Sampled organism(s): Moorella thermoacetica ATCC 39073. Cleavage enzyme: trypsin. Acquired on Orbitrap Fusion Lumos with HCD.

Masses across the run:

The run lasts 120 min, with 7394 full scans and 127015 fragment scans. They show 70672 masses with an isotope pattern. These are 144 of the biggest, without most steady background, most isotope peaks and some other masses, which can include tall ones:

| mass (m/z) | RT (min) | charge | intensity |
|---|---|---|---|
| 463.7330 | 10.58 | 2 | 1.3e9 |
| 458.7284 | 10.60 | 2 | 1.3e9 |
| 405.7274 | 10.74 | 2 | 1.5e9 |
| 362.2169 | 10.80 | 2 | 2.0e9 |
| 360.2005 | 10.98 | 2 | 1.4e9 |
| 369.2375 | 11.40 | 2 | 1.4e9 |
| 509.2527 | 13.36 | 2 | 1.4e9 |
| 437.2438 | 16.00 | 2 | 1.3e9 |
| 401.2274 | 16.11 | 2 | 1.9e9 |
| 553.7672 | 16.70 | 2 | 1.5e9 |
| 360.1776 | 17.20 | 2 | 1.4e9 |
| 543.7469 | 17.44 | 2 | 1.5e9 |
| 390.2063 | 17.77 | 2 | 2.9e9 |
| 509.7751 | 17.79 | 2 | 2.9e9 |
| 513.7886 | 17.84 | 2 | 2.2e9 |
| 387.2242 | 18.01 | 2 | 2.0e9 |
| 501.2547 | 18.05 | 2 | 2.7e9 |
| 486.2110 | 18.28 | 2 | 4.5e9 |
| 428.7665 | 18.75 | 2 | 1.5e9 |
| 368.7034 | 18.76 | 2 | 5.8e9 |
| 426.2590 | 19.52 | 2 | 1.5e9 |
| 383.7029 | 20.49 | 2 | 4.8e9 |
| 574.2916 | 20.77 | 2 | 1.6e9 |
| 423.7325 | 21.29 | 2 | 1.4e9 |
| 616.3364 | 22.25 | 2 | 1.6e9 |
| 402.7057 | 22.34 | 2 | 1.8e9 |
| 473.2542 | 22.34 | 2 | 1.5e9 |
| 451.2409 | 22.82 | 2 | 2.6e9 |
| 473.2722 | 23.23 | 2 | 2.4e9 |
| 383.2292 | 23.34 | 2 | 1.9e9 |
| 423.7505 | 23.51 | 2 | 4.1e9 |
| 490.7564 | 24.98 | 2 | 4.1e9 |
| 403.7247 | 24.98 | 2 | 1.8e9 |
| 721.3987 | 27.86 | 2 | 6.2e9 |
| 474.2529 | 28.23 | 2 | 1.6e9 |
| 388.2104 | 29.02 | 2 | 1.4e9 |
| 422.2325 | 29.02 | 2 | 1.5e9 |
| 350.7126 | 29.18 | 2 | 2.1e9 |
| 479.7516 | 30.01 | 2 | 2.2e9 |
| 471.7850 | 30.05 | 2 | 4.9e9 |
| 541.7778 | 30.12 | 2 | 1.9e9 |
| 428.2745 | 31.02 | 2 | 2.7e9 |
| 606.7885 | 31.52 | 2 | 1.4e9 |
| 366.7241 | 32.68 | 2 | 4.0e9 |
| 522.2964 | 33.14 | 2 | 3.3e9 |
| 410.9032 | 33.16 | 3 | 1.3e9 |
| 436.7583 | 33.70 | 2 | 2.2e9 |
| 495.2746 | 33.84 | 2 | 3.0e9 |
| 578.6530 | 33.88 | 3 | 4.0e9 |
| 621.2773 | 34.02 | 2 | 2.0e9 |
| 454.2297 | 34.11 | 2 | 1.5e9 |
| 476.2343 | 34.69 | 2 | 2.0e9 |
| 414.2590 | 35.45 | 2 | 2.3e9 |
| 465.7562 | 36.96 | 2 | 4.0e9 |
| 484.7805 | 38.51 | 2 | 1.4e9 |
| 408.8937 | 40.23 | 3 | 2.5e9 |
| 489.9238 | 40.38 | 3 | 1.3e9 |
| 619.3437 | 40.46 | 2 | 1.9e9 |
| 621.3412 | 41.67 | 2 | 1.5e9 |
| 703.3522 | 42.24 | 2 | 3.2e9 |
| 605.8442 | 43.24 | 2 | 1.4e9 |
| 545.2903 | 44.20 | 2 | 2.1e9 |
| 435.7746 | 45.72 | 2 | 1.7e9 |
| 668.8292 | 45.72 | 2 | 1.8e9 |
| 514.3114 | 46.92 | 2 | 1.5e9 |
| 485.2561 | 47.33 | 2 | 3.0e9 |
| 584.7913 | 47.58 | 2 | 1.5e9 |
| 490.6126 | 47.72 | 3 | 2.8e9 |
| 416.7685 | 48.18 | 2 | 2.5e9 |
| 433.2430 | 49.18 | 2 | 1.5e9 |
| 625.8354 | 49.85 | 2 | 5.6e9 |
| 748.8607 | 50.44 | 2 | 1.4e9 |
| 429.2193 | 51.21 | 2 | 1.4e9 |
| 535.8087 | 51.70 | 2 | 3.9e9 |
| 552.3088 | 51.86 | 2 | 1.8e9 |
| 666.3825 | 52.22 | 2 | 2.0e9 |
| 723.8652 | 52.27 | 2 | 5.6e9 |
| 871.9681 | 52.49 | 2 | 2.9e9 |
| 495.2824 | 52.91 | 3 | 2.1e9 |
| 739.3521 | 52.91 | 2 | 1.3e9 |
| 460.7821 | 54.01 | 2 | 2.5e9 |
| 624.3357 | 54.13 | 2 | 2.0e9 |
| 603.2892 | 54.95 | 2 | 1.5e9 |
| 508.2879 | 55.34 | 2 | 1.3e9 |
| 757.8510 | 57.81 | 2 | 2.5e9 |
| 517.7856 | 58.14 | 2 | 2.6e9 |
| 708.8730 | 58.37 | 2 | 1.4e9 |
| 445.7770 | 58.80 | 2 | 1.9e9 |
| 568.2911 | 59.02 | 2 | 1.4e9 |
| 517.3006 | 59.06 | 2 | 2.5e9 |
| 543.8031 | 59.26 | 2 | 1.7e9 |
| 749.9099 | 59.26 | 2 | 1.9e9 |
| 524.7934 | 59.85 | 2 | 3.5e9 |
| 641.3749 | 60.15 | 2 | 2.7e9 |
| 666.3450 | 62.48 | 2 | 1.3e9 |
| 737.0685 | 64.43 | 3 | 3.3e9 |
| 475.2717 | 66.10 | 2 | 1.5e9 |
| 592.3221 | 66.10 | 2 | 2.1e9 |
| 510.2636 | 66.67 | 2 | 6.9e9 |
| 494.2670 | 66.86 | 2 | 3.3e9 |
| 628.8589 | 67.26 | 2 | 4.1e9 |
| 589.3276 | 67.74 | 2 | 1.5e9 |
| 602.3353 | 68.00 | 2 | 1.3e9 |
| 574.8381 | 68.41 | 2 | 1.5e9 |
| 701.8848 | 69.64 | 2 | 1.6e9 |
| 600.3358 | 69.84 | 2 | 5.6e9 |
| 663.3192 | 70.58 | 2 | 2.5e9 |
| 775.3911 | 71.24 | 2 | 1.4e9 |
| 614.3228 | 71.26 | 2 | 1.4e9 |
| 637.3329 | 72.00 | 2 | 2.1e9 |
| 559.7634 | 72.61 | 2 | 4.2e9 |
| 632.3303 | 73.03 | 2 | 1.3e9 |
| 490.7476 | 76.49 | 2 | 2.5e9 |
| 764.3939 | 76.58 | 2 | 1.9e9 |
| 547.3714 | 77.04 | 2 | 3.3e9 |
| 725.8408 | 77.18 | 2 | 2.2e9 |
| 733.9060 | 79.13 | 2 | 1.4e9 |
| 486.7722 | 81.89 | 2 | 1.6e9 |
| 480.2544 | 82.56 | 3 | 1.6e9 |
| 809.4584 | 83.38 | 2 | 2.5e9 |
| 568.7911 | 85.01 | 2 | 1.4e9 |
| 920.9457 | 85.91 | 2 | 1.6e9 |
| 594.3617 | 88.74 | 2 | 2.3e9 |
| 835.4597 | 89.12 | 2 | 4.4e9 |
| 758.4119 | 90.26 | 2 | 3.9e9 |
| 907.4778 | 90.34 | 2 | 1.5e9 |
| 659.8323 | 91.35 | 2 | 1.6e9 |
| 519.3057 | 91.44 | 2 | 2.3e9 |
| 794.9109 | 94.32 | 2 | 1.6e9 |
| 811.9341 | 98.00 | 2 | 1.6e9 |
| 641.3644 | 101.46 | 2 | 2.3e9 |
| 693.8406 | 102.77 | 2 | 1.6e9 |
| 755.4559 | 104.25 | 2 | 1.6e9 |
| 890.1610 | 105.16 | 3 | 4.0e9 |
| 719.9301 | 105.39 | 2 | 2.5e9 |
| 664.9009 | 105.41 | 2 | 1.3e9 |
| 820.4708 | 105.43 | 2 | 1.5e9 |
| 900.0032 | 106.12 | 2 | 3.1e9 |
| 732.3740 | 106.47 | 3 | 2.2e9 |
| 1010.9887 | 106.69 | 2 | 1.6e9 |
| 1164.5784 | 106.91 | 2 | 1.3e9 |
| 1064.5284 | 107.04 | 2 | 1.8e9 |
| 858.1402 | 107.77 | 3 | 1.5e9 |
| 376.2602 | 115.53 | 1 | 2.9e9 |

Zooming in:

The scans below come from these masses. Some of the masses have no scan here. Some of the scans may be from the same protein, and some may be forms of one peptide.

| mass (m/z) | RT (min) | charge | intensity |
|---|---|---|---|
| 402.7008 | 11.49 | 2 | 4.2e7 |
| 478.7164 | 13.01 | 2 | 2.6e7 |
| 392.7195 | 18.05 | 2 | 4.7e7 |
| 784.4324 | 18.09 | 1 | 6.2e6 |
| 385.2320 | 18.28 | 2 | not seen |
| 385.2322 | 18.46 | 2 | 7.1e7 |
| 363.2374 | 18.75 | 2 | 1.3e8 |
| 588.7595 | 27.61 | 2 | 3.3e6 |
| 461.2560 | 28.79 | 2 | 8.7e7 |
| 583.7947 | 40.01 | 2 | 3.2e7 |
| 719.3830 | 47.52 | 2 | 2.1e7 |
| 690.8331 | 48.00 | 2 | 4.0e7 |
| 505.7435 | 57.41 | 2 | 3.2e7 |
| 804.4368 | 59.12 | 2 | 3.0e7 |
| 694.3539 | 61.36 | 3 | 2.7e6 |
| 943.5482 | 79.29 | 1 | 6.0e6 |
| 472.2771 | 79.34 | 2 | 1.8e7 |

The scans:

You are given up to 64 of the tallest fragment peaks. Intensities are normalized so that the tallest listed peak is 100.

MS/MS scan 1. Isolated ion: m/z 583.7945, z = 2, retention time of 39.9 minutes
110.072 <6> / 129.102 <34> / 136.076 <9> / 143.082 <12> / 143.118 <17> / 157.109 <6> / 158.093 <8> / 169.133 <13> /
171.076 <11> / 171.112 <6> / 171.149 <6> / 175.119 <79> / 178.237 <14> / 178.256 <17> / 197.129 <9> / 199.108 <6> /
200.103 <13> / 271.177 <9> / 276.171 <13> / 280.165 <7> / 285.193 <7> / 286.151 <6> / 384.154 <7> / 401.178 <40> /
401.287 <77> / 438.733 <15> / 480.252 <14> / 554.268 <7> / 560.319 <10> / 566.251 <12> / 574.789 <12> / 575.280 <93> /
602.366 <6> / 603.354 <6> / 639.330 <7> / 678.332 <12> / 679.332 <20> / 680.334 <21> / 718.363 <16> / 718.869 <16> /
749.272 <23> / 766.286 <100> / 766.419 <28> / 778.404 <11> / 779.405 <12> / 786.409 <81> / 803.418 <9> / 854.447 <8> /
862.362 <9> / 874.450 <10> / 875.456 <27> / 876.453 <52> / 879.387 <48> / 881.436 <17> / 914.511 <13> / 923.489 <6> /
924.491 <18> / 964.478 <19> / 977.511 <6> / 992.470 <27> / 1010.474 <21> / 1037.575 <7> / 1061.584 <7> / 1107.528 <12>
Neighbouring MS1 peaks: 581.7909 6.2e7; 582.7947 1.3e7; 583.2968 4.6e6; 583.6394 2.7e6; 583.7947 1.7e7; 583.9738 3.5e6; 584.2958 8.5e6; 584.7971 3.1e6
Fragment matches: 175.119 is y1 +R, 401.287 is y3 +LI, 603.354 is y5 +SD, 766.419 is y6 +Y, 881.436 is y7 +D, 1010.474 is y8 +E, 286.151 is b2 +RE, 401.178 is b3 +D, 879.387 is b7, 992.470 is b8 +I, 157.109 is y1-H2O, 158.093 is y1-NH3, 271.177 is y2-NH3, 384.154 is b3-NH3, 749.272 is b6-NH3, 862.362 is b7-NH3, 964.478 is a8, 574.789 is parent-H2O^2, 575.280 is parent-NH3^2, 136.076 is Y immonium
Peptide call: REDYSDLIR
Probability correct: 99%
Source protein: Diaminopimelate decarboxylase (lysA, Q2RIR2)

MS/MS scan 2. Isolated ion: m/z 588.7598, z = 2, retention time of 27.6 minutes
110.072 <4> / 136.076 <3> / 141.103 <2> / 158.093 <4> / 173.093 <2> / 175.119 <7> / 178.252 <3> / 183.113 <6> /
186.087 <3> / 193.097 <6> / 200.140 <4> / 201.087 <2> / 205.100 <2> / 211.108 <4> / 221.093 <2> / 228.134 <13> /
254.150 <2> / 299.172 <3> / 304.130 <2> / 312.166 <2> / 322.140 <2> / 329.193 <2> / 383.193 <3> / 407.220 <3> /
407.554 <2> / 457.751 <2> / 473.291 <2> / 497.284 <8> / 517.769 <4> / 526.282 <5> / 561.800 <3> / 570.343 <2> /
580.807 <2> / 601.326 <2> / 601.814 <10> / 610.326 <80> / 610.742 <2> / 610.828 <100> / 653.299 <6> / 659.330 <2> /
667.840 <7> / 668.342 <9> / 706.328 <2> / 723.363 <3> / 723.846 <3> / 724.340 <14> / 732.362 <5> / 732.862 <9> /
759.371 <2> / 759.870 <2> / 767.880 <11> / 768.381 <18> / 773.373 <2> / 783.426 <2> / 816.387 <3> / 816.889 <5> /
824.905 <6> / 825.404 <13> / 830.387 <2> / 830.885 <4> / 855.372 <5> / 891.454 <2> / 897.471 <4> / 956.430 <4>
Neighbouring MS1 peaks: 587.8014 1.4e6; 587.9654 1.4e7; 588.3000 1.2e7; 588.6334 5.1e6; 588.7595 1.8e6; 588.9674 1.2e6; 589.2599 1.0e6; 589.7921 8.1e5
Fragment matches: 175.119 is y1 +R, 653.299 is y5, 724.340 is y6 +A, 855.372 is y7 +M, 956.430 is y8 +T, 221.093 is b2 +GY, 322.140 is b3 +T, 158.093 is y1-NH3, 706.328 is y6-H2O, 304.130 is b3-H2O, 193.097 is a2, 136.076 is Y immonium
Peptide call: GYTMASNYNR
Probability correct: 85%
Source protein: Diaminopimelate decarboxylase (lysA, Q2RIR2)

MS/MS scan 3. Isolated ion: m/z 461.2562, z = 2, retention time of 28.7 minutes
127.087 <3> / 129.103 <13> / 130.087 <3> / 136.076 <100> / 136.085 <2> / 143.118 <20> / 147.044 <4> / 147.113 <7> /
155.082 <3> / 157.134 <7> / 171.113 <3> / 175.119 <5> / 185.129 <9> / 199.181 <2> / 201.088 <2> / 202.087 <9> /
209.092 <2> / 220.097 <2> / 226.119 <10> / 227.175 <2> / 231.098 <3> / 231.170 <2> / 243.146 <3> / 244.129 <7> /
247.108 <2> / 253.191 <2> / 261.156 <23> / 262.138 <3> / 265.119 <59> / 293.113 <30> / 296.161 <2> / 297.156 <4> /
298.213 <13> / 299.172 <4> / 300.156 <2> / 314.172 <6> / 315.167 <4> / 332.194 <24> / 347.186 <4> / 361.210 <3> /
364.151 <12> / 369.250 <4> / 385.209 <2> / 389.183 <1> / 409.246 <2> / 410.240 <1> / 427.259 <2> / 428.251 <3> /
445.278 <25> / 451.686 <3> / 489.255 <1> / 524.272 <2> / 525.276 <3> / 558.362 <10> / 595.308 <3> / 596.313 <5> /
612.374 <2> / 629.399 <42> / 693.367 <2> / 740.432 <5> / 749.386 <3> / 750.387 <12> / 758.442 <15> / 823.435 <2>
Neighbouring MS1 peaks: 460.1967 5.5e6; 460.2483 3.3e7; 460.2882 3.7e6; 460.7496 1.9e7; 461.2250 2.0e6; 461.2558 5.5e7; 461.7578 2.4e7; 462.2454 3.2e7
Fragment matches: 147.113 is y1 +K, 261.156 is y2 +N, 332.194 is y3 +A, 445.278 is y4 +L, 558.362 is y5 +I, 629.399 is y6 +A, 758.442 is y7 +E, 293.113 is b2 +YE, 364.151 is b3 +A, 129.103 is y1-H2O, 130.087 is y1-NH3, 243.146 is y2-H2O, 244.129 is y2-NH3, 315.167 is y3-NH3, 428.251 is y4-NH3, 612.374 is y6-NH3, 740.432 is y7-H2O, 265.119 is a2, 157.134 is AI-CO internal, 185.129 is AI internal, 199.181 is IL-CO internal, 201.088 is EA internal, 227.175 is IL internal, 296.161 is EAI-H2O internal, 298.213 is AIL internal, 299.172 is LAN internal, 314.172 is EAI internal, 369.250 is AILA internal, 427.259 is EAIL internal, 136.076 is Y immonium
Peptide call: YEAILANK
Probability correct: 99%
Source protein: Diaminopimelate decarboxylase (lysA, Q2RIR2)
Probable co-eluting peptide: GIGPAYVDK/2 at m/z 460.25, with 171.113 is b2, 262.138 is y2, 361.210 is y3, 524.272 is y4, 595.308 is y5, 749.386 is y7

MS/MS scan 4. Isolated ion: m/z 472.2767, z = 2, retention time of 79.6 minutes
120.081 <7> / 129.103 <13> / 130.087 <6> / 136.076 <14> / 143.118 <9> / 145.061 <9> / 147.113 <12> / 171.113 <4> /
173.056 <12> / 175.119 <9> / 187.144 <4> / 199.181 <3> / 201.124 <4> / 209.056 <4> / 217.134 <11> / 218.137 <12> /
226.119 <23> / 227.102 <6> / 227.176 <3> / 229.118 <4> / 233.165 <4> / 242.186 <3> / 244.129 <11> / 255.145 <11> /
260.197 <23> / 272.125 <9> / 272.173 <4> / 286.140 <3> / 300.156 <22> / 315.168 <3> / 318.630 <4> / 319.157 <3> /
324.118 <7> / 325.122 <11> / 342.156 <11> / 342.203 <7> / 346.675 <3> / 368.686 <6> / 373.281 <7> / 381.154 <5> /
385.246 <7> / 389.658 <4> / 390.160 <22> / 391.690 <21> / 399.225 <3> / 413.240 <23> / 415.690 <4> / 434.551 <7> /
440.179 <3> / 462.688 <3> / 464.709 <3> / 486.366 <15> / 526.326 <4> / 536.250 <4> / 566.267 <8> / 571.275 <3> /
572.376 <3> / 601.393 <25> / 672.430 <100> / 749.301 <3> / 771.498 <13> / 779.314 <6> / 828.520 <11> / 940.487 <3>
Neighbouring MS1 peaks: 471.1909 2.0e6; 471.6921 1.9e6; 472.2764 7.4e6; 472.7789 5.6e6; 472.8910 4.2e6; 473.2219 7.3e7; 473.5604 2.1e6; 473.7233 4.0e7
Fragment matches: 147.113 is y1 +K, 260.197 is y2 +I, 373.281 is y3 +I, 486.366 is y4 +L, 601.393 is y5 +D, 672.430 is y6 +A, 771.498 is y7 +V, 828.520 is y8 +G, 173.056 is b2 +DG, 272.125 is b3 +V, 571.275 is b6 +ADL, 129.103 is y1-H2O, 130.087 is y1-NH3, 242.186 is y2-H2O, 440.179 is b5-H2O, 145.061 is a2, 244.129 is a3, 143.118 is VA-CO internal, 171.113 is VA internal, 199.181 is LI-CO internal, 201.124 is DL-CO internal, 227.176 is LI internal, 229.118 is DL internal, 286.140 is VAD internal, 300.156 is ADL internal, 342.203 is DLI internal, 399.225 is VADL internal, 413.240 is ADLI internal
Peptide call: DGVADLIIK
Probability correct: 99%
Source protein: Diaminopimelate decarboxylase (lysA, Q2RIR2)

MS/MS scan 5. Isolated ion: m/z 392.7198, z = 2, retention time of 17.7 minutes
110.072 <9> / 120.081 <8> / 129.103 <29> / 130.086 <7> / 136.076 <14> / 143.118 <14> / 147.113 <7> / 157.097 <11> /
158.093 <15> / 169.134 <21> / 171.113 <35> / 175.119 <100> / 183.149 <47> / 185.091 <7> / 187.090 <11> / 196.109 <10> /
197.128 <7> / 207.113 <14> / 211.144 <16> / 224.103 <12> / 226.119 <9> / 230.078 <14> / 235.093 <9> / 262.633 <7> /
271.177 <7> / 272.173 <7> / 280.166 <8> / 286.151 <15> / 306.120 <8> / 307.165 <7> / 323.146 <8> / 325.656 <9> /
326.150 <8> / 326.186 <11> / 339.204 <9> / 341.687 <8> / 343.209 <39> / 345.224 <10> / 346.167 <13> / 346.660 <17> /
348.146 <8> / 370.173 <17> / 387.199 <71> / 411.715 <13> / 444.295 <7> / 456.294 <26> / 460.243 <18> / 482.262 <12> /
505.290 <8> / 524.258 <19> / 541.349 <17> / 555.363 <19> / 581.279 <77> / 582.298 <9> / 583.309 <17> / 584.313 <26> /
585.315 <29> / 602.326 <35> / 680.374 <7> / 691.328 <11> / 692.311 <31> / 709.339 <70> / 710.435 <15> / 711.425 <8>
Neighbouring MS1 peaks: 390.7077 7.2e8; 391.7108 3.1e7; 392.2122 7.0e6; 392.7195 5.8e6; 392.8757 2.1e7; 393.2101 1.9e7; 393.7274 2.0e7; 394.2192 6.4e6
Fragment matches: 175.119 is y1 +R, 343.209 is y3 +PA, 456.294 is y4 +I, 555.363 is y5 +V, 230.078 is b2 +ND, 158.093 is y1-NH3, 326.186 is y3-NH3
Peptide call: NDVIPAR
Probability correct: 90%
Source protein: Diaminopimelate decarboxylase (lysA, Q2RIR2)
Probable co-eluting peptide: LGSPLQGHPDR/3 at m/z 392.88, with 171.113 is b2, 387.199 is y3, 524.258 is y4, 581.279 is y5, 709.339 is y6

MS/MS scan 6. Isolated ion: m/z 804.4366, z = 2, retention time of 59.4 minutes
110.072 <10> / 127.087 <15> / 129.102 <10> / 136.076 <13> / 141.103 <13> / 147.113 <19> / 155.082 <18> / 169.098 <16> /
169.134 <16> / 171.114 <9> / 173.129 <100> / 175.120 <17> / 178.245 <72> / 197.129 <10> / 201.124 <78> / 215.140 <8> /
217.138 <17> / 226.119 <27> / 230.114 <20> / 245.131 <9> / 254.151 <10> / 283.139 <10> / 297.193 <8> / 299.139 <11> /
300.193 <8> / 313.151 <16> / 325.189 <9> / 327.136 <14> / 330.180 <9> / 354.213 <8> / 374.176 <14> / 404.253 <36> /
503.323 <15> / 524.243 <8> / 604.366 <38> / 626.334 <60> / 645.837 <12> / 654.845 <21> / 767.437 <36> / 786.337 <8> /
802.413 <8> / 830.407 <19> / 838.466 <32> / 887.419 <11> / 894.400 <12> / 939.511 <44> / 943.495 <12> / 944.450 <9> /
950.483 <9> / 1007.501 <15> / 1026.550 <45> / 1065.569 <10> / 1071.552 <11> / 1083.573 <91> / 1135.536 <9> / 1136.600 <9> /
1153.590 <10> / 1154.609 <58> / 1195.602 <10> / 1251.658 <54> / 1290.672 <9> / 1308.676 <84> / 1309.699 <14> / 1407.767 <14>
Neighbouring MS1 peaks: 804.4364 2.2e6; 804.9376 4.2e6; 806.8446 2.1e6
Fragment matches: 147.113 is y1 +K, 404.253 is y4 +GSI, 503.323 is y5 +V, 604.366 is y6 +T, 767.437 is y7 +Y, 838.466 is y8 +A, 939.511 is y9 +T, 1026.550 is y10 +S, 1083.573 is y11 +G, 1154.609 is y12 +A, 1251.658 is y13 +P, 626.334 is y13^2, 1308.676 is y14 +G, 654.845 is y14^2, 1407.767 is y15 +V, 201.124 is b2 +SI, 300.193 is b3 +V, 129.102 is y1-H2O, 1065.569 is y11-H2O, 1136.600 is y12-H2O, 1290.672 is y14-H2O, 645.837 is y14-H2O^2, 173.129 is a2, 127.087 is GP-CO internal, 141.103 is PA-CO internal, 155.082 is GP internal, 169.098 is PA internal, 226.119 is GPA internal, 254.151 is VGP internal, 283.139 is GPAG internal, 313.151 is PAGS internal, 325.189 is VGPA internal, 136.076 is Y immonium
Peptide call: SIVGPAGSTAYTVGSIK
Probability correct: 99%
Source protein: Diaminopimelate decarboxylase (lysA, Q2RIR2)

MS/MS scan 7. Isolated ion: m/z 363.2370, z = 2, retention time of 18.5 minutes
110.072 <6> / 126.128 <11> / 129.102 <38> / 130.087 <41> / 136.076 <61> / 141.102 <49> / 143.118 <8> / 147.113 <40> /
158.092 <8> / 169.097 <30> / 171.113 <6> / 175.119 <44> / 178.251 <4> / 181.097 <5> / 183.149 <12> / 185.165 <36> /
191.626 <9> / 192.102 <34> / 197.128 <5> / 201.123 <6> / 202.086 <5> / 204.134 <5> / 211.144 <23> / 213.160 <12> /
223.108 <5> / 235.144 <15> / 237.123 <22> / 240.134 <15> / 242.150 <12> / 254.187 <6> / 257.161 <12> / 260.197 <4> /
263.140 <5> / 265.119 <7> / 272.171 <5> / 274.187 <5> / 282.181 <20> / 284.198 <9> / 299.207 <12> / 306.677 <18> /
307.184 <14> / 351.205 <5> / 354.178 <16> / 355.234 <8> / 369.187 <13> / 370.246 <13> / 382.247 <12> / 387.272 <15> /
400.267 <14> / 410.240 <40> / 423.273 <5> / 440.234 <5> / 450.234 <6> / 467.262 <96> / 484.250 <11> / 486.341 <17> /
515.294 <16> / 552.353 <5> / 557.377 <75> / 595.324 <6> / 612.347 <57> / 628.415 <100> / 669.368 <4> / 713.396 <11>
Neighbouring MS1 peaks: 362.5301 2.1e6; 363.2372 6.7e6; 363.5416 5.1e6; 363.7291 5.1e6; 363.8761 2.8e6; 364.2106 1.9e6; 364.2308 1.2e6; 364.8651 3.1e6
Fragment matches: 175.119 is y1 +R, 274.187 is y2 +V, 387.272 is y3 +L, 486.341 is y4 +V, 557.377 is y5 +A, 628.415 is y6 +A, 169.097 is b2 +PA, 240.134 is b3 +A, 158.092 is y1-NH3, 257.161 is y2-NH3, 370.246 is y3-NH3, 141.102 is a2, 242.150 is AAV internal, 284.198 is AVL internal, 355.234 is AAVL internal
Peptide call: PAAVLVR
Probability correct: 99%
Source protein: Diaminopimelate decarboxylase (lysA, Q2RIR2)

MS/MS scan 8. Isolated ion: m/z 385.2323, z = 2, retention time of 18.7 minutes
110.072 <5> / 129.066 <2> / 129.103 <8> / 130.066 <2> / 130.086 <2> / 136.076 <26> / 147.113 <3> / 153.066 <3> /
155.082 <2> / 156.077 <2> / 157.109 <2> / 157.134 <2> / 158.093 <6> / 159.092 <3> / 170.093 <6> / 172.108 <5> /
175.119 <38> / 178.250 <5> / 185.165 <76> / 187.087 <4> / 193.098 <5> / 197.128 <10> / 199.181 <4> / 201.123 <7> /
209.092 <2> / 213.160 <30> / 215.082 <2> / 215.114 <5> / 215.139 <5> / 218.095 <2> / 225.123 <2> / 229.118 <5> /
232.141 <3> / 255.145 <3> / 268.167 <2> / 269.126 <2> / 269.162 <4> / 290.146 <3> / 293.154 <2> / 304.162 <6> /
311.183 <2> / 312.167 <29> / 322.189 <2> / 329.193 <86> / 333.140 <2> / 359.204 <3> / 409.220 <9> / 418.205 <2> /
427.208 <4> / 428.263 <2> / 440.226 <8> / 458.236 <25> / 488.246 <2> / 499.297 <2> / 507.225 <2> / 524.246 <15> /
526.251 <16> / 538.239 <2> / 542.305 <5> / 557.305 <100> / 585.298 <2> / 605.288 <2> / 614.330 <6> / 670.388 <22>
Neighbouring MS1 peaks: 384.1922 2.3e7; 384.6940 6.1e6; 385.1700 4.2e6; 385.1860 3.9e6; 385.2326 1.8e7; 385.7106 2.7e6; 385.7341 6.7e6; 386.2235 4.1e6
Fragment matches: 175.119 is y1 +R, 232.141 is y2 +G, 329.193 is y3 +P, 458.236 is y4 +E, 557.305 is y5 +V, 670.388 is y6 +L, 213.160 is b2 +VL, 157.109 is y1-H2O, 158.093 is y1-NH3, 215.114 is y2-NH3, 311.183 is y3-H2O, 312.167 is y3-NH3, 440.226 is y4-H2O, 185.165 is a2, 155.082 is PG internal, 201.123 is VE-CO internal, 229.118 is VE internal
Peptide call: VLVEPGR
Probability correct: 99%
Source protein: Diaminopimelate decarboxylase (lysA, Q2RIR2)

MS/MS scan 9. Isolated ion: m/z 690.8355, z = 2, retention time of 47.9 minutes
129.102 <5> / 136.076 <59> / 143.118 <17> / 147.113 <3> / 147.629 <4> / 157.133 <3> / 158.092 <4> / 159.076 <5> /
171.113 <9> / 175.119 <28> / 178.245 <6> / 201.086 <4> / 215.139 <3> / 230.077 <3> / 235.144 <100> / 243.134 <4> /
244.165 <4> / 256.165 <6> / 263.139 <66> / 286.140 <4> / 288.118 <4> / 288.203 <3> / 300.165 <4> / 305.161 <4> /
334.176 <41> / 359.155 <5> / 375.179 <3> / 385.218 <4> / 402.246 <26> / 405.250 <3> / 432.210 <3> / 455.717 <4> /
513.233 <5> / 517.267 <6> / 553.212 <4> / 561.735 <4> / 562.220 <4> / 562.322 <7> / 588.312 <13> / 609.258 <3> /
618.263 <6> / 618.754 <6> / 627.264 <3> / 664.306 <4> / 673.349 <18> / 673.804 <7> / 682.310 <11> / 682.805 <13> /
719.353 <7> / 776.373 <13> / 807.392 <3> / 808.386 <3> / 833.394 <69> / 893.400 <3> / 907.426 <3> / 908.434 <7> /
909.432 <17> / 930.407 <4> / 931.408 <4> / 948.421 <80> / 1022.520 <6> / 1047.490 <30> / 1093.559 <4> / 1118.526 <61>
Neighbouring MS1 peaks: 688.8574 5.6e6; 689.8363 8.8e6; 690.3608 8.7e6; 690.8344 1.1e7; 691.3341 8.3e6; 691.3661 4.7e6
Fragment matches: 175.119 is y1 +R, 288.203 is y2 +I, 402.246 is y3 +N, 588.312 is y5 +AD, 719.353 is y6 +M, 776.373 is y7 +G, 833.394 is y8 +G, 948.421 is y9 +D, 1047.490 is y10 +V, 1118.526 is y11 +A, 263.139 is b2 +YV, 334.176 is b3 +A, 158.092 is y1-NH3, 385.218 is y3-NH3, 930.407 is y9-H2O, 235.144 is a2, 143.118 is VA-CO internal, 171.113 is VA internal, 230.077 is DN internal, 286.140 is AVD internal, 136.076 is Y immonium, 931.408 is y9-H2O M+1
Peptide call: YVAVDGGMADNIR
Probability correct: 99%
Source protein: Diaminopimelate decarboxylase (lysA, Q2RIR2)

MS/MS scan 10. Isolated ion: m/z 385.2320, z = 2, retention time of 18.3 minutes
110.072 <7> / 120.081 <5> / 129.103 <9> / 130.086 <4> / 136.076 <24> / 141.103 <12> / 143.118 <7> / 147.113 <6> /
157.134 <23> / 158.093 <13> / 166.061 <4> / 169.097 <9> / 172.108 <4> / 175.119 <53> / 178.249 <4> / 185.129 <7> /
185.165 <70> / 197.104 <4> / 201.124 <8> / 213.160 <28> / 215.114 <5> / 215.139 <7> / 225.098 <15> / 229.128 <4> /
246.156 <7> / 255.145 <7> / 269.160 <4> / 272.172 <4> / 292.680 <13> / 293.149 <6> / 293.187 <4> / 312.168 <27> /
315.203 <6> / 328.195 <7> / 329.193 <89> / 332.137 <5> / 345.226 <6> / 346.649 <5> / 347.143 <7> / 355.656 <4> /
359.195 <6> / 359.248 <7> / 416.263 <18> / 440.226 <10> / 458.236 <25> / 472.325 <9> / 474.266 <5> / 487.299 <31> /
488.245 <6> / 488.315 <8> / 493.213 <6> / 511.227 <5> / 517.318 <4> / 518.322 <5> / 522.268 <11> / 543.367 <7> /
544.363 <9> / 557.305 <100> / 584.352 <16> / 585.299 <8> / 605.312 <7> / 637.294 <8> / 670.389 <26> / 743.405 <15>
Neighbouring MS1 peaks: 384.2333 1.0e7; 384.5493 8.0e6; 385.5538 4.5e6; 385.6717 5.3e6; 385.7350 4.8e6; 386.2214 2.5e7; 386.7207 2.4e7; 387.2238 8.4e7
Same precursor as scan 8 and at about the same time. The peaks in common include that scan's b2, y1, y3, y4, y5 and y6.
Fragment matches: 175.119 is y1 +R, 329.193 is y3 +PG, 458.236 is y4 +E, 557.305 is y5 +V, 670.389 is y6 +L, 213.160 is b2 +VL, 158.093 is y1-NH3, 215.114 is y2-NH3, 312.168 is y3-NH3, 440.226 is y4-H2O, 185.165 is a2
Peptide call: VLVEPGR
Probability correct: 98%
Source protein: Diaminopimelate decarboxylase (lysA, Q2RIR2)

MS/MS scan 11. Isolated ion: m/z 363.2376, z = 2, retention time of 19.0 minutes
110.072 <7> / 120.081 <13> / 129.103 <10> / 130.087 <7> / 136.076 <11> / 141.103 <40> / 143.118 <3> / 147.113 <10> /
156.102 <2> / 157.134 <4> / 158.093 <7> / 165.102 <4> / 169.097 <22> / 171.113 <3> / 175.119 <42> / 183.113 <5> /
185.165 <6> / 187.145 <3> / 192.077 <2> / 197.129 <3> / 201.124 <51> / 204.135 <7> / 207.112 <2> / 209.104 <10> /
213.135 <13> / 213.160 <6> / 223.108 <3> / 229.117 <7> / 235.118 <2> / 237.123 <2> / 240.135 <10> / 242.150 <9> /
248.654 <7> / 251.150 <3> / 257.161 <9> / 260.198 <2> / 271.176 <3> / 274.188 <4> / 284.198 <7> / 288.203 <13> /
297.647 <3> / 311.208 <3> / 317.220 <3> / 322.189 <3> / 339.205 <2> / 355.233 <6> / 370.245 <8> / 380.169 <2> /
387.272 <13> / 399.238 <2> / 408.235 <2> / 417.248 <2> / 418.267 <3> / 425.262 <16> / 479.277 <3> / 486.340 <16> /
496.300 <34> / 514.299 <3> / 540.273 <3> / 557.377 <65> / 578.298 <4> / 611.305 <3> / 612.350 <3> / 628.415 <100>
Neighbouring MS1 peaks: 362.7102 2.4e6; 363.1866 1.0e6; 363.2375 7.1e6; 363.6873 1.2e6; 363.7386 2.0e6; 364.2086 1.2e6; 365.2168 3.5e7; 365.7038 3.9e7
The same precursor as scan 7 and at about the same time. Shared peaks include that scan's b2, b3, y1, y2, y3, y4, y5 and y6.
Fragment matches: 175.119 is y1 +R, 274.188 is y2 +V, 387.272 is y3 +L, 486.340 is y4 +V, 557.377 is y5 +A, 628.415 is y6 +A, 169.097 is b2 +PA, 240.135 is b3 +A, 339.205 is b4 +V, 158.093 is y1-NH3, 257.161 is y2-NH3, 370.245 is y3-NH3, 141.103 is a2, 311.208 is a4, 143.118 is AV-CO internal, 171.113 is AV internal, 185.165 is VL-CO internal, 213.160 is VL internal, 242.150 is AAV internal, 284.198 is AVL internal, 355.233 is AAVL internal
Peptide call: PAAVLVR
Probability correct: 99%
Source protein: Diaminopimelate decarboxylase (lysA, Q2RIR2)

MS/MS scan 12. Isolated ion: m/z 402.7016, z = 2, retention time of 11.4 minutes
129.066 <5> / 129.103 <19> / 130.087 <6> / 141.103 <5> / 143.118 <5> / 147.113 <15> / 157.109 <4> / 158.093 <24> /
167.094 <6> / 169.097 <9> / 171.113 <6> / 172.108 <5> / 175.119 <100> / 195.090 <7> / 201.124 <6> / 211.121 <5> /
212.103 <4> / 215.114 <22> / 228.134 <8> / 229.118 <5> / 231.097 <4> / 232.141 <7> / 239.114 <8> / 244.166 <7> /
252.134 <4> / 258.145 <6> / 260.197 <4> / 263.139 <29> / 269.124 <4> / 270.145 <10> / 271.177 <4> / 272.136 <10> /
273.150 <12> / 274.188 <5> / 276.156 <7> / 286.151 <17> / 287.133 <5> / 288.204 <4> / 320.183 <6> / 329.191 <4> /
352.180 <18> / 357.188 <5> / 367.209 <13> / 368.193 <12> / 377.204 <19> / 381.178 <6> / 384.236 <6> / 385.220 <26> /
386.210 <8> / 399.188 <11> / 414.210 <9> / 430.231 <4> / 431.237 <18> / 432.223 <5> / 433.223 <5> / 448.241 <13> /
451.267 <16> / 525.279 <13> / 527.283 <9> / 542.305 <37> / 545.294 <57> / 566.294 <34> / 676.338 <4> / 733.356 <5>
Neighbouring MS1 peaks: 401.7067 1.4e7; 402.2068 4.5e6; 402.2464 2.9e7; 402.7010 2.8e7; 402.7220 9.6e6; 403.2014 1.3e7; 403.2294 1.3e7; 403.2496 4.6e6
Fragment matches: 147.113 is y1 +K, 276.156 is y2 +E, 377.204 is y3 +T, 448.241 is y4 +A, 545.294 is y5 +P, 273.150 is y5^2, 676.338 is y6 +M, 733.356 is y7 +G, 129.066 is b2 +AG, 129.103 is y1-H2O, 130.087 is y1-NH3, 258.145 is y2-H2O, 430.231 is y4-H2O, 527.283 is y5-H2O, 252.134 is PAT-H2O internal, 270.145 is PAT internal, 399.188 is PATE internal
Peptide call: AGMPATEK
Probability correct: 99%
Source protein: Diaminopimelate decarboxylase (lysA, Q2RIR2)

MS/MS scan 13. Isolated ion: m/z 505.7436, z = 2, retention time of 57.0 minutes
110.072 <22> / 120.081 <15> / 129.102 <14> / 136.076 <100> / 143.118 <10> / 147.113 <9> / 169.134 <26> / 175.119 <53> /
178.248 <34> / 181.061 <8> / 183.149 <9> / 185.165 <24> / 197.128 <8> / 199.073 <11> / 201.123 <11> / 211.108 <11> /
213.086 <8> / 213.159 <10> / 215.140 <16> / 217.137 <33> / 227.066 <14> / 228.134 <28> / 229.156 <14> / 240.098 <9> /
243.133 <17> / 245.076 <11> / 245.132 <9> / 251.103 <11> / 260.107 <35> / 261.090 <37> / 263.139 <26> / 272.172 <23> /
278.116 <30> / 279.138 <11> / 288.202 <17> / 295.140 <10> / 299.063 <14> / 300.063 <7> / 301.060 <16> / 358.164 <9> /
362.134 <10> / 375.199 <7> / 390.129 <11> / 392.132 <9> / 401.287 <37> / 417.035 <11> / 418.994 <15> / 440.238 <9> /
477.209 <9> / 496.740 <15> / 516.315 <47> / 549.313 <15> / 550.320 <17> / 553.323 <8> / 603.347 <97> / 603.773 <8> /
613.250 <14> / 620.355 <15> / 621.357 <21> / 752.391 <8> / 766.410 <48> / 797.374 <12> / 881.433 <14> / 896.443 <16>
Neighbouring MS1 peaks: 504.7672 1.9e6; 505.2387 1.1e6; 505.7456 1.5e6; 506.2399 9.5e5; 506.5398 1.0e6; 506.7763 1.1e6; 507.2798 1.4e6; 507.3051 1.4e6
Against scan 1, this peptide measures about 156.10 Da lighter. Recurring here: that scan's y1, y3, y5, y6 and y7. Shifted by that mass: that scan's b3 to 245.076 (b2 here).
Fragment matches: 175.119 is y1 +R, 288.202 is y2 +I, 401.287 is y3 +L, 516.315 is y4 +D, 603.347 is y5 +S, 766.410 is y6 +Y, 881.433 is y7 +D, 245.076 is b2 +ED, 375.199 is y6-NH3^2, 227.066 is b2-H2O, 390.129 is b3-H2O, 496.740 is parent-H2O^2, 136.076 is Y immonium
Peptide call: EDYSDLIR
Probability correct: 99%
Source protein: Diaminopimelate decarboxylase (lysA, Q2RIR2)

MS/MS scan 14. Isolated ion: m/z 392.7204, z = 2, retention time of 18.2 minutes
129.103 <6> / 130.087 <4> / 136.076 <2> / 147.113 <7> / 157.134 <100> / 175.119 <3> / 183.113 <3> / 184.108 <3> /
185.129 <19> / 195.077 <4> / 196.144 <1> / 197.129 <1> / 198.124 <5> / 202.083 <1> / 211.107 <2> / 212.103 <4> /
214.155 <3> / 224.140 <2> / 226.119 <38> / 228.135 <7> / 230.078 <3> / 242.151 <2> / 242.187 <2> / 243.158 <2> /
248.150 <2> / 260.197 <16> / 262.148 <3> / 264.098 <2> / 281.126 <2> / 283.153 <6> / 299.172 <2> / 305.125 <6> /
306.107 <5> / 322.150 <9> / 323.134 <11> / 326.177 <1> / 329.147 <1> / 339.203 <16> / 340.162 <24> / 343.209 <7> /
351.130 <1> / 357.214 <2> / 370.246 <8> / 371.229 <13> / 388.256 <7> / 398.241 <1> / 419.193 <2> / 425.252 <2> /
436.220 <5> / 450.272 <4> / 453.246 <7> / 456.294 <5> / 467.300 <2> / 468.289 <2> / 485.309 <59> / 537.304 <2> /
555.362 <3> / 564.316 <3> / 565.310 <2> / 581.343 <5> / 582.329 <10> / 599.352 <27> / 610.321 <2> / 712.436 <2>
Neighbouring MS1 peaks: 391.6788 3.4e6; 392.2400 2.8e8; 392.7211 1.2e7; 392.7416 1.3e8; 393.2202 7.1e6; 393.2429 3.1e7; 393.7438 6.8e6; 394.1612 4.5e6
The same precursor as scan 5 and at about the same time. The peaks in common include that scan's b2, y1, y3, y4 and y5.
Fragment matches: 175.119 is y1 +R, 343.209 is y3 +PA, 456.294 is y4 +I, 555.362 is y5 +V, 230.078 is b2 +ND, 329.147 is b3 +V, 610.321 is b6 +IPA, 202.083 is a2, 582.329 is a6
Peptide call: NDVIPAR
Probability correct: 90%
Source protein: Diaminopimelate decarboxylase (lysA, Q2RIR2)
Probable co-eluting peptide: ALNPQLK/2 at m/z 392.24, with 147.113 is y1, 185.129 is b2, 260.197 is y2, 299.172 is b3, 388.256 is y3, 485.309 is y4, 599.352 is y5, 712.436 is y6

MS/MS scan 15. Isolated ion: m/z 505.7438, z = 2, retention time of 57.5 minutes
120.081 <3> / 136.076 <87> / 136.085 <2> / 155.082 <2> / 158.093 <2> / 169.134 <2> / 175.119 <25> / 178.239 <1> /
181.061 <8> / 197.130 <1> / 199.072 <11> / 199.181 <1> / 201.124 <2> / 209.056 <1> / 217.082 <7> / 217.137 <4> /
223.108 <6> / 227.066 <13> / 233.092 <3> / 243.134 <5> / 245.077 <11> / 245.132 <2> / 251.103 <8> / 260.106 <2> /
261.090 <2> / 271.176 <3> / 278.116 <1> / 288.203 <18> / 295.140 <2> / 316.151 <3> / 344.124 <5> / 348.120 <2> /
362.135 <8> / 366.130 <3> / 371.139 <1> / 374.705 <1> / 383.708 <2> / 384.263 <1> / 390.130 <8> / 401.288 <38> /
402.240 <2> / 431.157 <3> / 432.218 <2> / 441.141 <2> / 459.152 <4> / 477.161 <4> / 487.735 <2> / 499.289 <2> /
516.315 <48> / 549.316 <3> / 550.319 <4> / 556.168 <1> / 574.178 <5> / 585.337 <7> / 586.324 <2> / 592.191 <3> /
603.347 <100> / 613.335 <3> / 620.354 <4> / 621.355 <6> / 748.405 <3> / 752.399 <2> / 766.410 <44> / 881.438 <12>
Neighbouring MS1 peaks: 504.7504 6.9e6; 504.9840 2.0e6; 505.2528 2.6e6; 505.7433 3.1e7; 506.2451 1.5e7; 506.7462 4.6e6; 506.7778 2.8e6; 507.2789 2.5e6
The same precursor as scan 13. The peaks in common include that scan's b2, y1, y2, y3, y4, y5, y6 and y7.
Fragment matches: 175.119 is y1 +R, 288.203 is y2 +I, 401.288 is y3 +L, 516.315 is y4 +D, 603.347 is y5 +S, 766.410 is y6 +Y, 383.708 is y6^2, 881.438 is y7 +D, 245.077 is b2 +ED, 158.093 is y1-NH3, 271.176 is y2-NH3, 384.263 is y3-NH3, 499.289 is y4-NH3, 585.337 is y5-H2O, 586.324 is y5-NH3, 748.405 is y6-H2O, 374.705 is y6-H2O^2, 432.218 is y7-H2O^2, 227.066 is b2-H2O, 390.130 is b3-H2O, 477.161 is b4-H2O, 592.191 is b5-H2O, 217.082 is a2, 223.108 is YS-CO internal, 233.092 is YS-H2O internal, 251.103 is YS internal, 316.151 is SDL internal, 348.120 is DYS-H2O internal, 366.130 is DYS internal, 136.076 is Y immonium
Peptide call: EDYSDLIR
Probability correct: 99%
Source protein: Diaminopimelate decarboxylase (lysA, Q2RIR2)

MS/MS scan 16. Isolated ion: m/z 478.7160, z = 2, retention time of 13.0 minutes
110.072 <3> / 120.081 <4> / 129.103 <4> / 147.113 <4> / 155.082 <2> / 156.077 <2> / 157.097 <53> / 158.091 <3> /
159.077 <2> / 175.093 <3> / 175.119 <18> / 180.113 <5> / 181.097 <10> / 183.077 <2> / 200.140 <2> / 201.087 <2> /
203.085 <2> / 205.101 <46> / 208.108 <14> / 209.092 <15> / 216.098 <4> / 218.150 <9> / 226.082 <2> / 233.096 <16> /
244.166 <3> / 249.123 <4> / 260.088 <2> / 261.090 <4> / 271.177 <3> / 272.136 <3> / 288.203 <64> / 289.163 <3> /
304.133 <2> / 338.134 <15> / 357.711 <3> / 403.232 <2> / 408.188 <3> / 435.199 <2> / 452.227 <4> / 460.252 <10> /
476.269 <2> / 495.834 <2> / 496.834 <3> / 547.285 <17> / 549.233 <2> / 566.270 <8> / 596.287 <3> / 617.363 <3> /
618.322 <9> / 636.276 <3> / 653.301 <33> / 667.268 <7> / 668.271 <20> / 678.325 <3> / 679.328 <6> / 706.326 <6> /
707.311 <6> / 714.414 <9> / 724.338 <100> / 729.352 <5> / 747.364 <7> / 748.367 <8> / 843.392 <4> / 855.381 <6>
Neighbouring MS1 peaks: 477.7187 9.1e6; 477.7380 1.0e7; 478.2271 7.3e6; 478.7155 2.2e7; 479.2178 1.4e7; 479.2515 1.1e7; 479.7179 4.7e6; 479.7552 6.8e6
Relative to scan 2, this peptide measures about 220.09 Da lighter. The peaks in common include that scan's y1, y5, y6 and y7.
Fragment matches: 175.119 is y1 +R, 289.163 is y2 +N, 452.227 is y3 +Y, 566.270 is y4 +N, 653.301 is y5 +S, 724.338 is y6 +A, 855.381 is y7 +M, 233.096 is b2 +TM, 304.133 is b3 +A, 668.271 is b6 +SNY, 158.091 is y1-NH3, 272.136 is y2-NH3, 435.199 is y3-NH3, 636.276 is y5-NH3, 706.326 is y6-H2O, 707.311 is y6-NH3, 205.101 is a2, 159.077 is AS internal, 203.085 is MA internal
Peptide call: TMASNYNR
Probability correct: 99%
Source protein: Diaminopimelate decarboxylase (lysA, Q2RIR2)

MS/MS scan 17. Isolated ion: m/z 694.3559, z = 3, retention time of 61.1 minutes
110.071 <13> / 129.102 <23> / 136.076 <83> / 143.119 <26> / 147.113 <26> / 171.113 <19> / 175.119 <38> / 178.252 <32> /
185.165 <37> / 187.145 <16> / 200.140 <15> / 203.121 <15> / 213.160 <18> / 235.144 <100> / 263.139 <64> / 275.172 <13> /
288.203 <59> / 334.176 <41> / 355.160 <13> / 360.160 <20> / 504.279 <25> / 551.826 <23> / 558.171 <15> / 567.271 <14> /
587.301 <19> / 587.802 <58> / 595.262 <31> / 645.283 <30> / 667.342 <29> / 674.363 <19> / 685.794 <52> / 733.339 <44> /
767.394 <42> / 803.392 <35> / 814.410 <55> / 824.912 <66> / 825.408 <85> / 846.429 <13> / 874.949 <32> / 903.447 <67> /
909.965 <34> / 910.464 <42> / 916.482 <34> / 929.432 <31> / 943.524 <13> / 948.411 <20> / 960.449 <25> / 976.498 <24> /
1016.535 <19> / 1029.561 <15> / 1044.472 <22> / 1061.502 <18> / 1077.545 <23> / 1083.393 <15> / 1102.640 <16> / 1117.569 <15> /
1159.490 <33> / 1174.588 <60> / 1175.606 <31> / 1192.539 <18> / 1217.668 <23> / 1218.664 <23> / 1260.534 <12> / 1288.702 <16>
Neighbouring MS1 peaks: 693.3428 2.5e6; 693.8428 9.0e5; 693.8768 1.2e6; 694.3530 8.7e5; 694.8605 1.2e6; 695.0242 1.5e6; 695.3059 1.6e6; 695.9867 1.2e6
Relative to scan 9, the neutral mass is about 700.39 Da heavier. Shared peaks include that scan's b2 and b3. Shifted by that mass: that scan's y3 to 1102.640 (y10 here), y5 to 1288.702 (y12 here).
Fragment matches: 147.113 is y1 +K, 275.172 is y3 +GA, 1102.640 is y10, 551.826 is y10^2, 1217.668 is y11 +D, 1288.702 is y12 +A, 767.394 is y15^2 +GGM, 824.912 is y16^2 +D, 909.965 is y18^2 +AV, 263.139 is b2 +YV, 334.176 is b3 +A, 129.102 is y1-H2O, 200.140 is y2-H2O, 235.144 is a2, 136.076 is Y immonium, 825.408 is y16^2 M+1, 910.464 is y18^2 M+1, 1218.664 is y11 M+1
Peptide call: YVAVDGGMADNIRPALYGAK
Probability correct: 90%
Source protein: Diaminopimelate decarboxylase (lysA, Q2RIR2)
Probable co-eluting peptide: QTDDDFYTDLR/2 at m/z 694.80, with 175.119 is y1, 288.203 is y2, 504.279 is y4, 667.342 is y5, 814.410 is y6, 929.432 is y7, 1044.472 is y8, 1159.490 is y9, 1260.534 is y10

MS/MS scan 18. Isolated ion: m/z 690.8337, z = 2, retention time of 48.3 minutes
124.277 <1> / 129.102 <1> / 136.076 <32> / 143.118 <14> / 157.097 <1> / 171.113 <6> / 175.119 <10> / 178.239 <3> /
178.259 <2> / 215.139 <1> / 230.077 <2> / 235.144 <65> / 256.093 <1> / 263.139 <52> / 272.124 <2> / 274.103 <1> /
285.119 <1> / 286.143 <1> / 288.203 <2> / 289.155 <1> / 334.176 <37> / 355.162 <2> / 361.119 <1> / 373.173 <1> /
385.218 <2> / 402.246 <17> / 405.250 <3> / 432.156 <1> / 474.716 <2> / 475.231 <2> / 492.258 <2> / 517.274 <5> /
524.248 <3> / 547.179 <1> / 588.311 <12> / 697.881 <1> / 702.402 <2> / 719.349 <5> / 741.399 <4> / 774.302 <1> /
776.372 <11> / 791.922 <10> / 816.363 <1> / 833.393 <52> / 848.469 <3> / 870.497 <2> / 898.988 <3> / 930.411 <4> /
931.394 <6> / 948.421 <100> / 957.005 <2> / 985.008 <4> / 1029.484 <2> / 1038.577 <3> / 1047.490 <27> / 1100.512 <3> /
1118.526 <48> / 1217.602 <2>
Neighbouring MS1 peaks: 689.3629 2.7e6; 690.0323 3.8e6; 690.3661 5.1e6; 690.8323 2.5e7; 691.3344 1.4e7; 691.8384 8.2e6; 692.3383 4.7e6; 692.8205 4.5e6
The same precursor as scan 9 and at about the same time. Recurring here: that scan's y3, y5, y6, y7, y8, y9, y10 and y11.
Fragment matches: 175.119 is y1 +R, 288.203 is y2 +I, 402.246 is y3 +N, 517.274 is y4 +D, 588.311 is y5 +A, 719.349 is y6 +M, 776.372 is y7 +G, 833.393 is y8 +G, 948.421 is y9 +D, 474.716 is y9^2, 1047.490 is y10 +V, 524.248 is y10^2, 1118.526 is y11 +A, 1217.602 is y12 +V, 263.139 is b2 +YV, 334.176 is b3 +A, 385.218 is y3-NH3, 816.363 is y8-NH3, 930.411 is y9-H2O, 931.394 is y9-NH3, 1029.484 is y10-H2O, 1100.512 is y11-H2O, 235.144 is a2, 143.118 is VA-CO internal, 171.113 is VA internal, 230.077 is DN internal, 272.124 is VDG internal, 361.119 is DGGM internal, 432.156 is MADN internal, 136.076 is Y immonium
Peptide call: YVAVDGGMADNIR
Probability correct: 99%
Source protein: Diaminopimelate decarboxylase (lysA, Q2RIR2)

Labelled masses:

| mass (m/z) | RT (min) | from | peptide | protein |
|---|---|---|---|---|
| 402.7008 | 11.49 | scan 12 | AGMPATEK | lysA |
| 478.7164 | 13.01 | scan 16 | TMASNYNR | lysA |
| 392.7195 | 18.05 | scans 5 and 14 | NDVIPAR | lysA |
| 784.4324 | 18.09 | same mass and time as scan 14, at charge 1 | NDVIPAR | lysA |
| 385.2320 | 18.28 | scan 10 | VLVEPGR | lysA |
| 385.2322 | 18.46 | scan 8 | VLVEPGR | lysA |
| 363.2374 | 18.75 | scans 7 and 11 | PAAVLVR | lysA |
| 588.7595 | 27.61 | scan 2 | GYTMASNYNR | lysA |
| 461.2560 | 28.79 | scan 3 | YEAILANK | lysA |
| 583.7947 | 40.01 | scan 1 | REDYSDLIR | lysA |
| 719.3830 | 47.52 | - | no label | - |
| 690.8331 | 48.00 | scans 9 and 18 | YVAVDGGMADNIR | lysA |
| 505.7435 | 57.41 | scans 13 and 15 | EDYSDLIR | lysA |
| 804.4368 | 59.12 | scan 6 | SIVGPAGSTAYTVGSIK | lysA |
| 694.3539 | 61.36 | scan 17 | YVAVDGGMADNIRPALYGAK | lysA |
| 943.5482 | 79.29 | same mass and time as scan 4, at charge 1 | DGVADLIIK | lysA |
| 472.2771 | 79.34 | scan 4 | DGVADLIIK | lysA |

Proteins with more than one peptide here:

- Scans 1, 2, 3, 4, 5, 6, 7, 8, 9, 10, 11, 12, 13, 14, 15, 16, 17 and 18: 13 peptides of Diaminopimelate decarboxylase (lysA, Q2RIR2). These scans cover residues 281-304, 312-347, 385-394 and 398-429 of its 434 residues.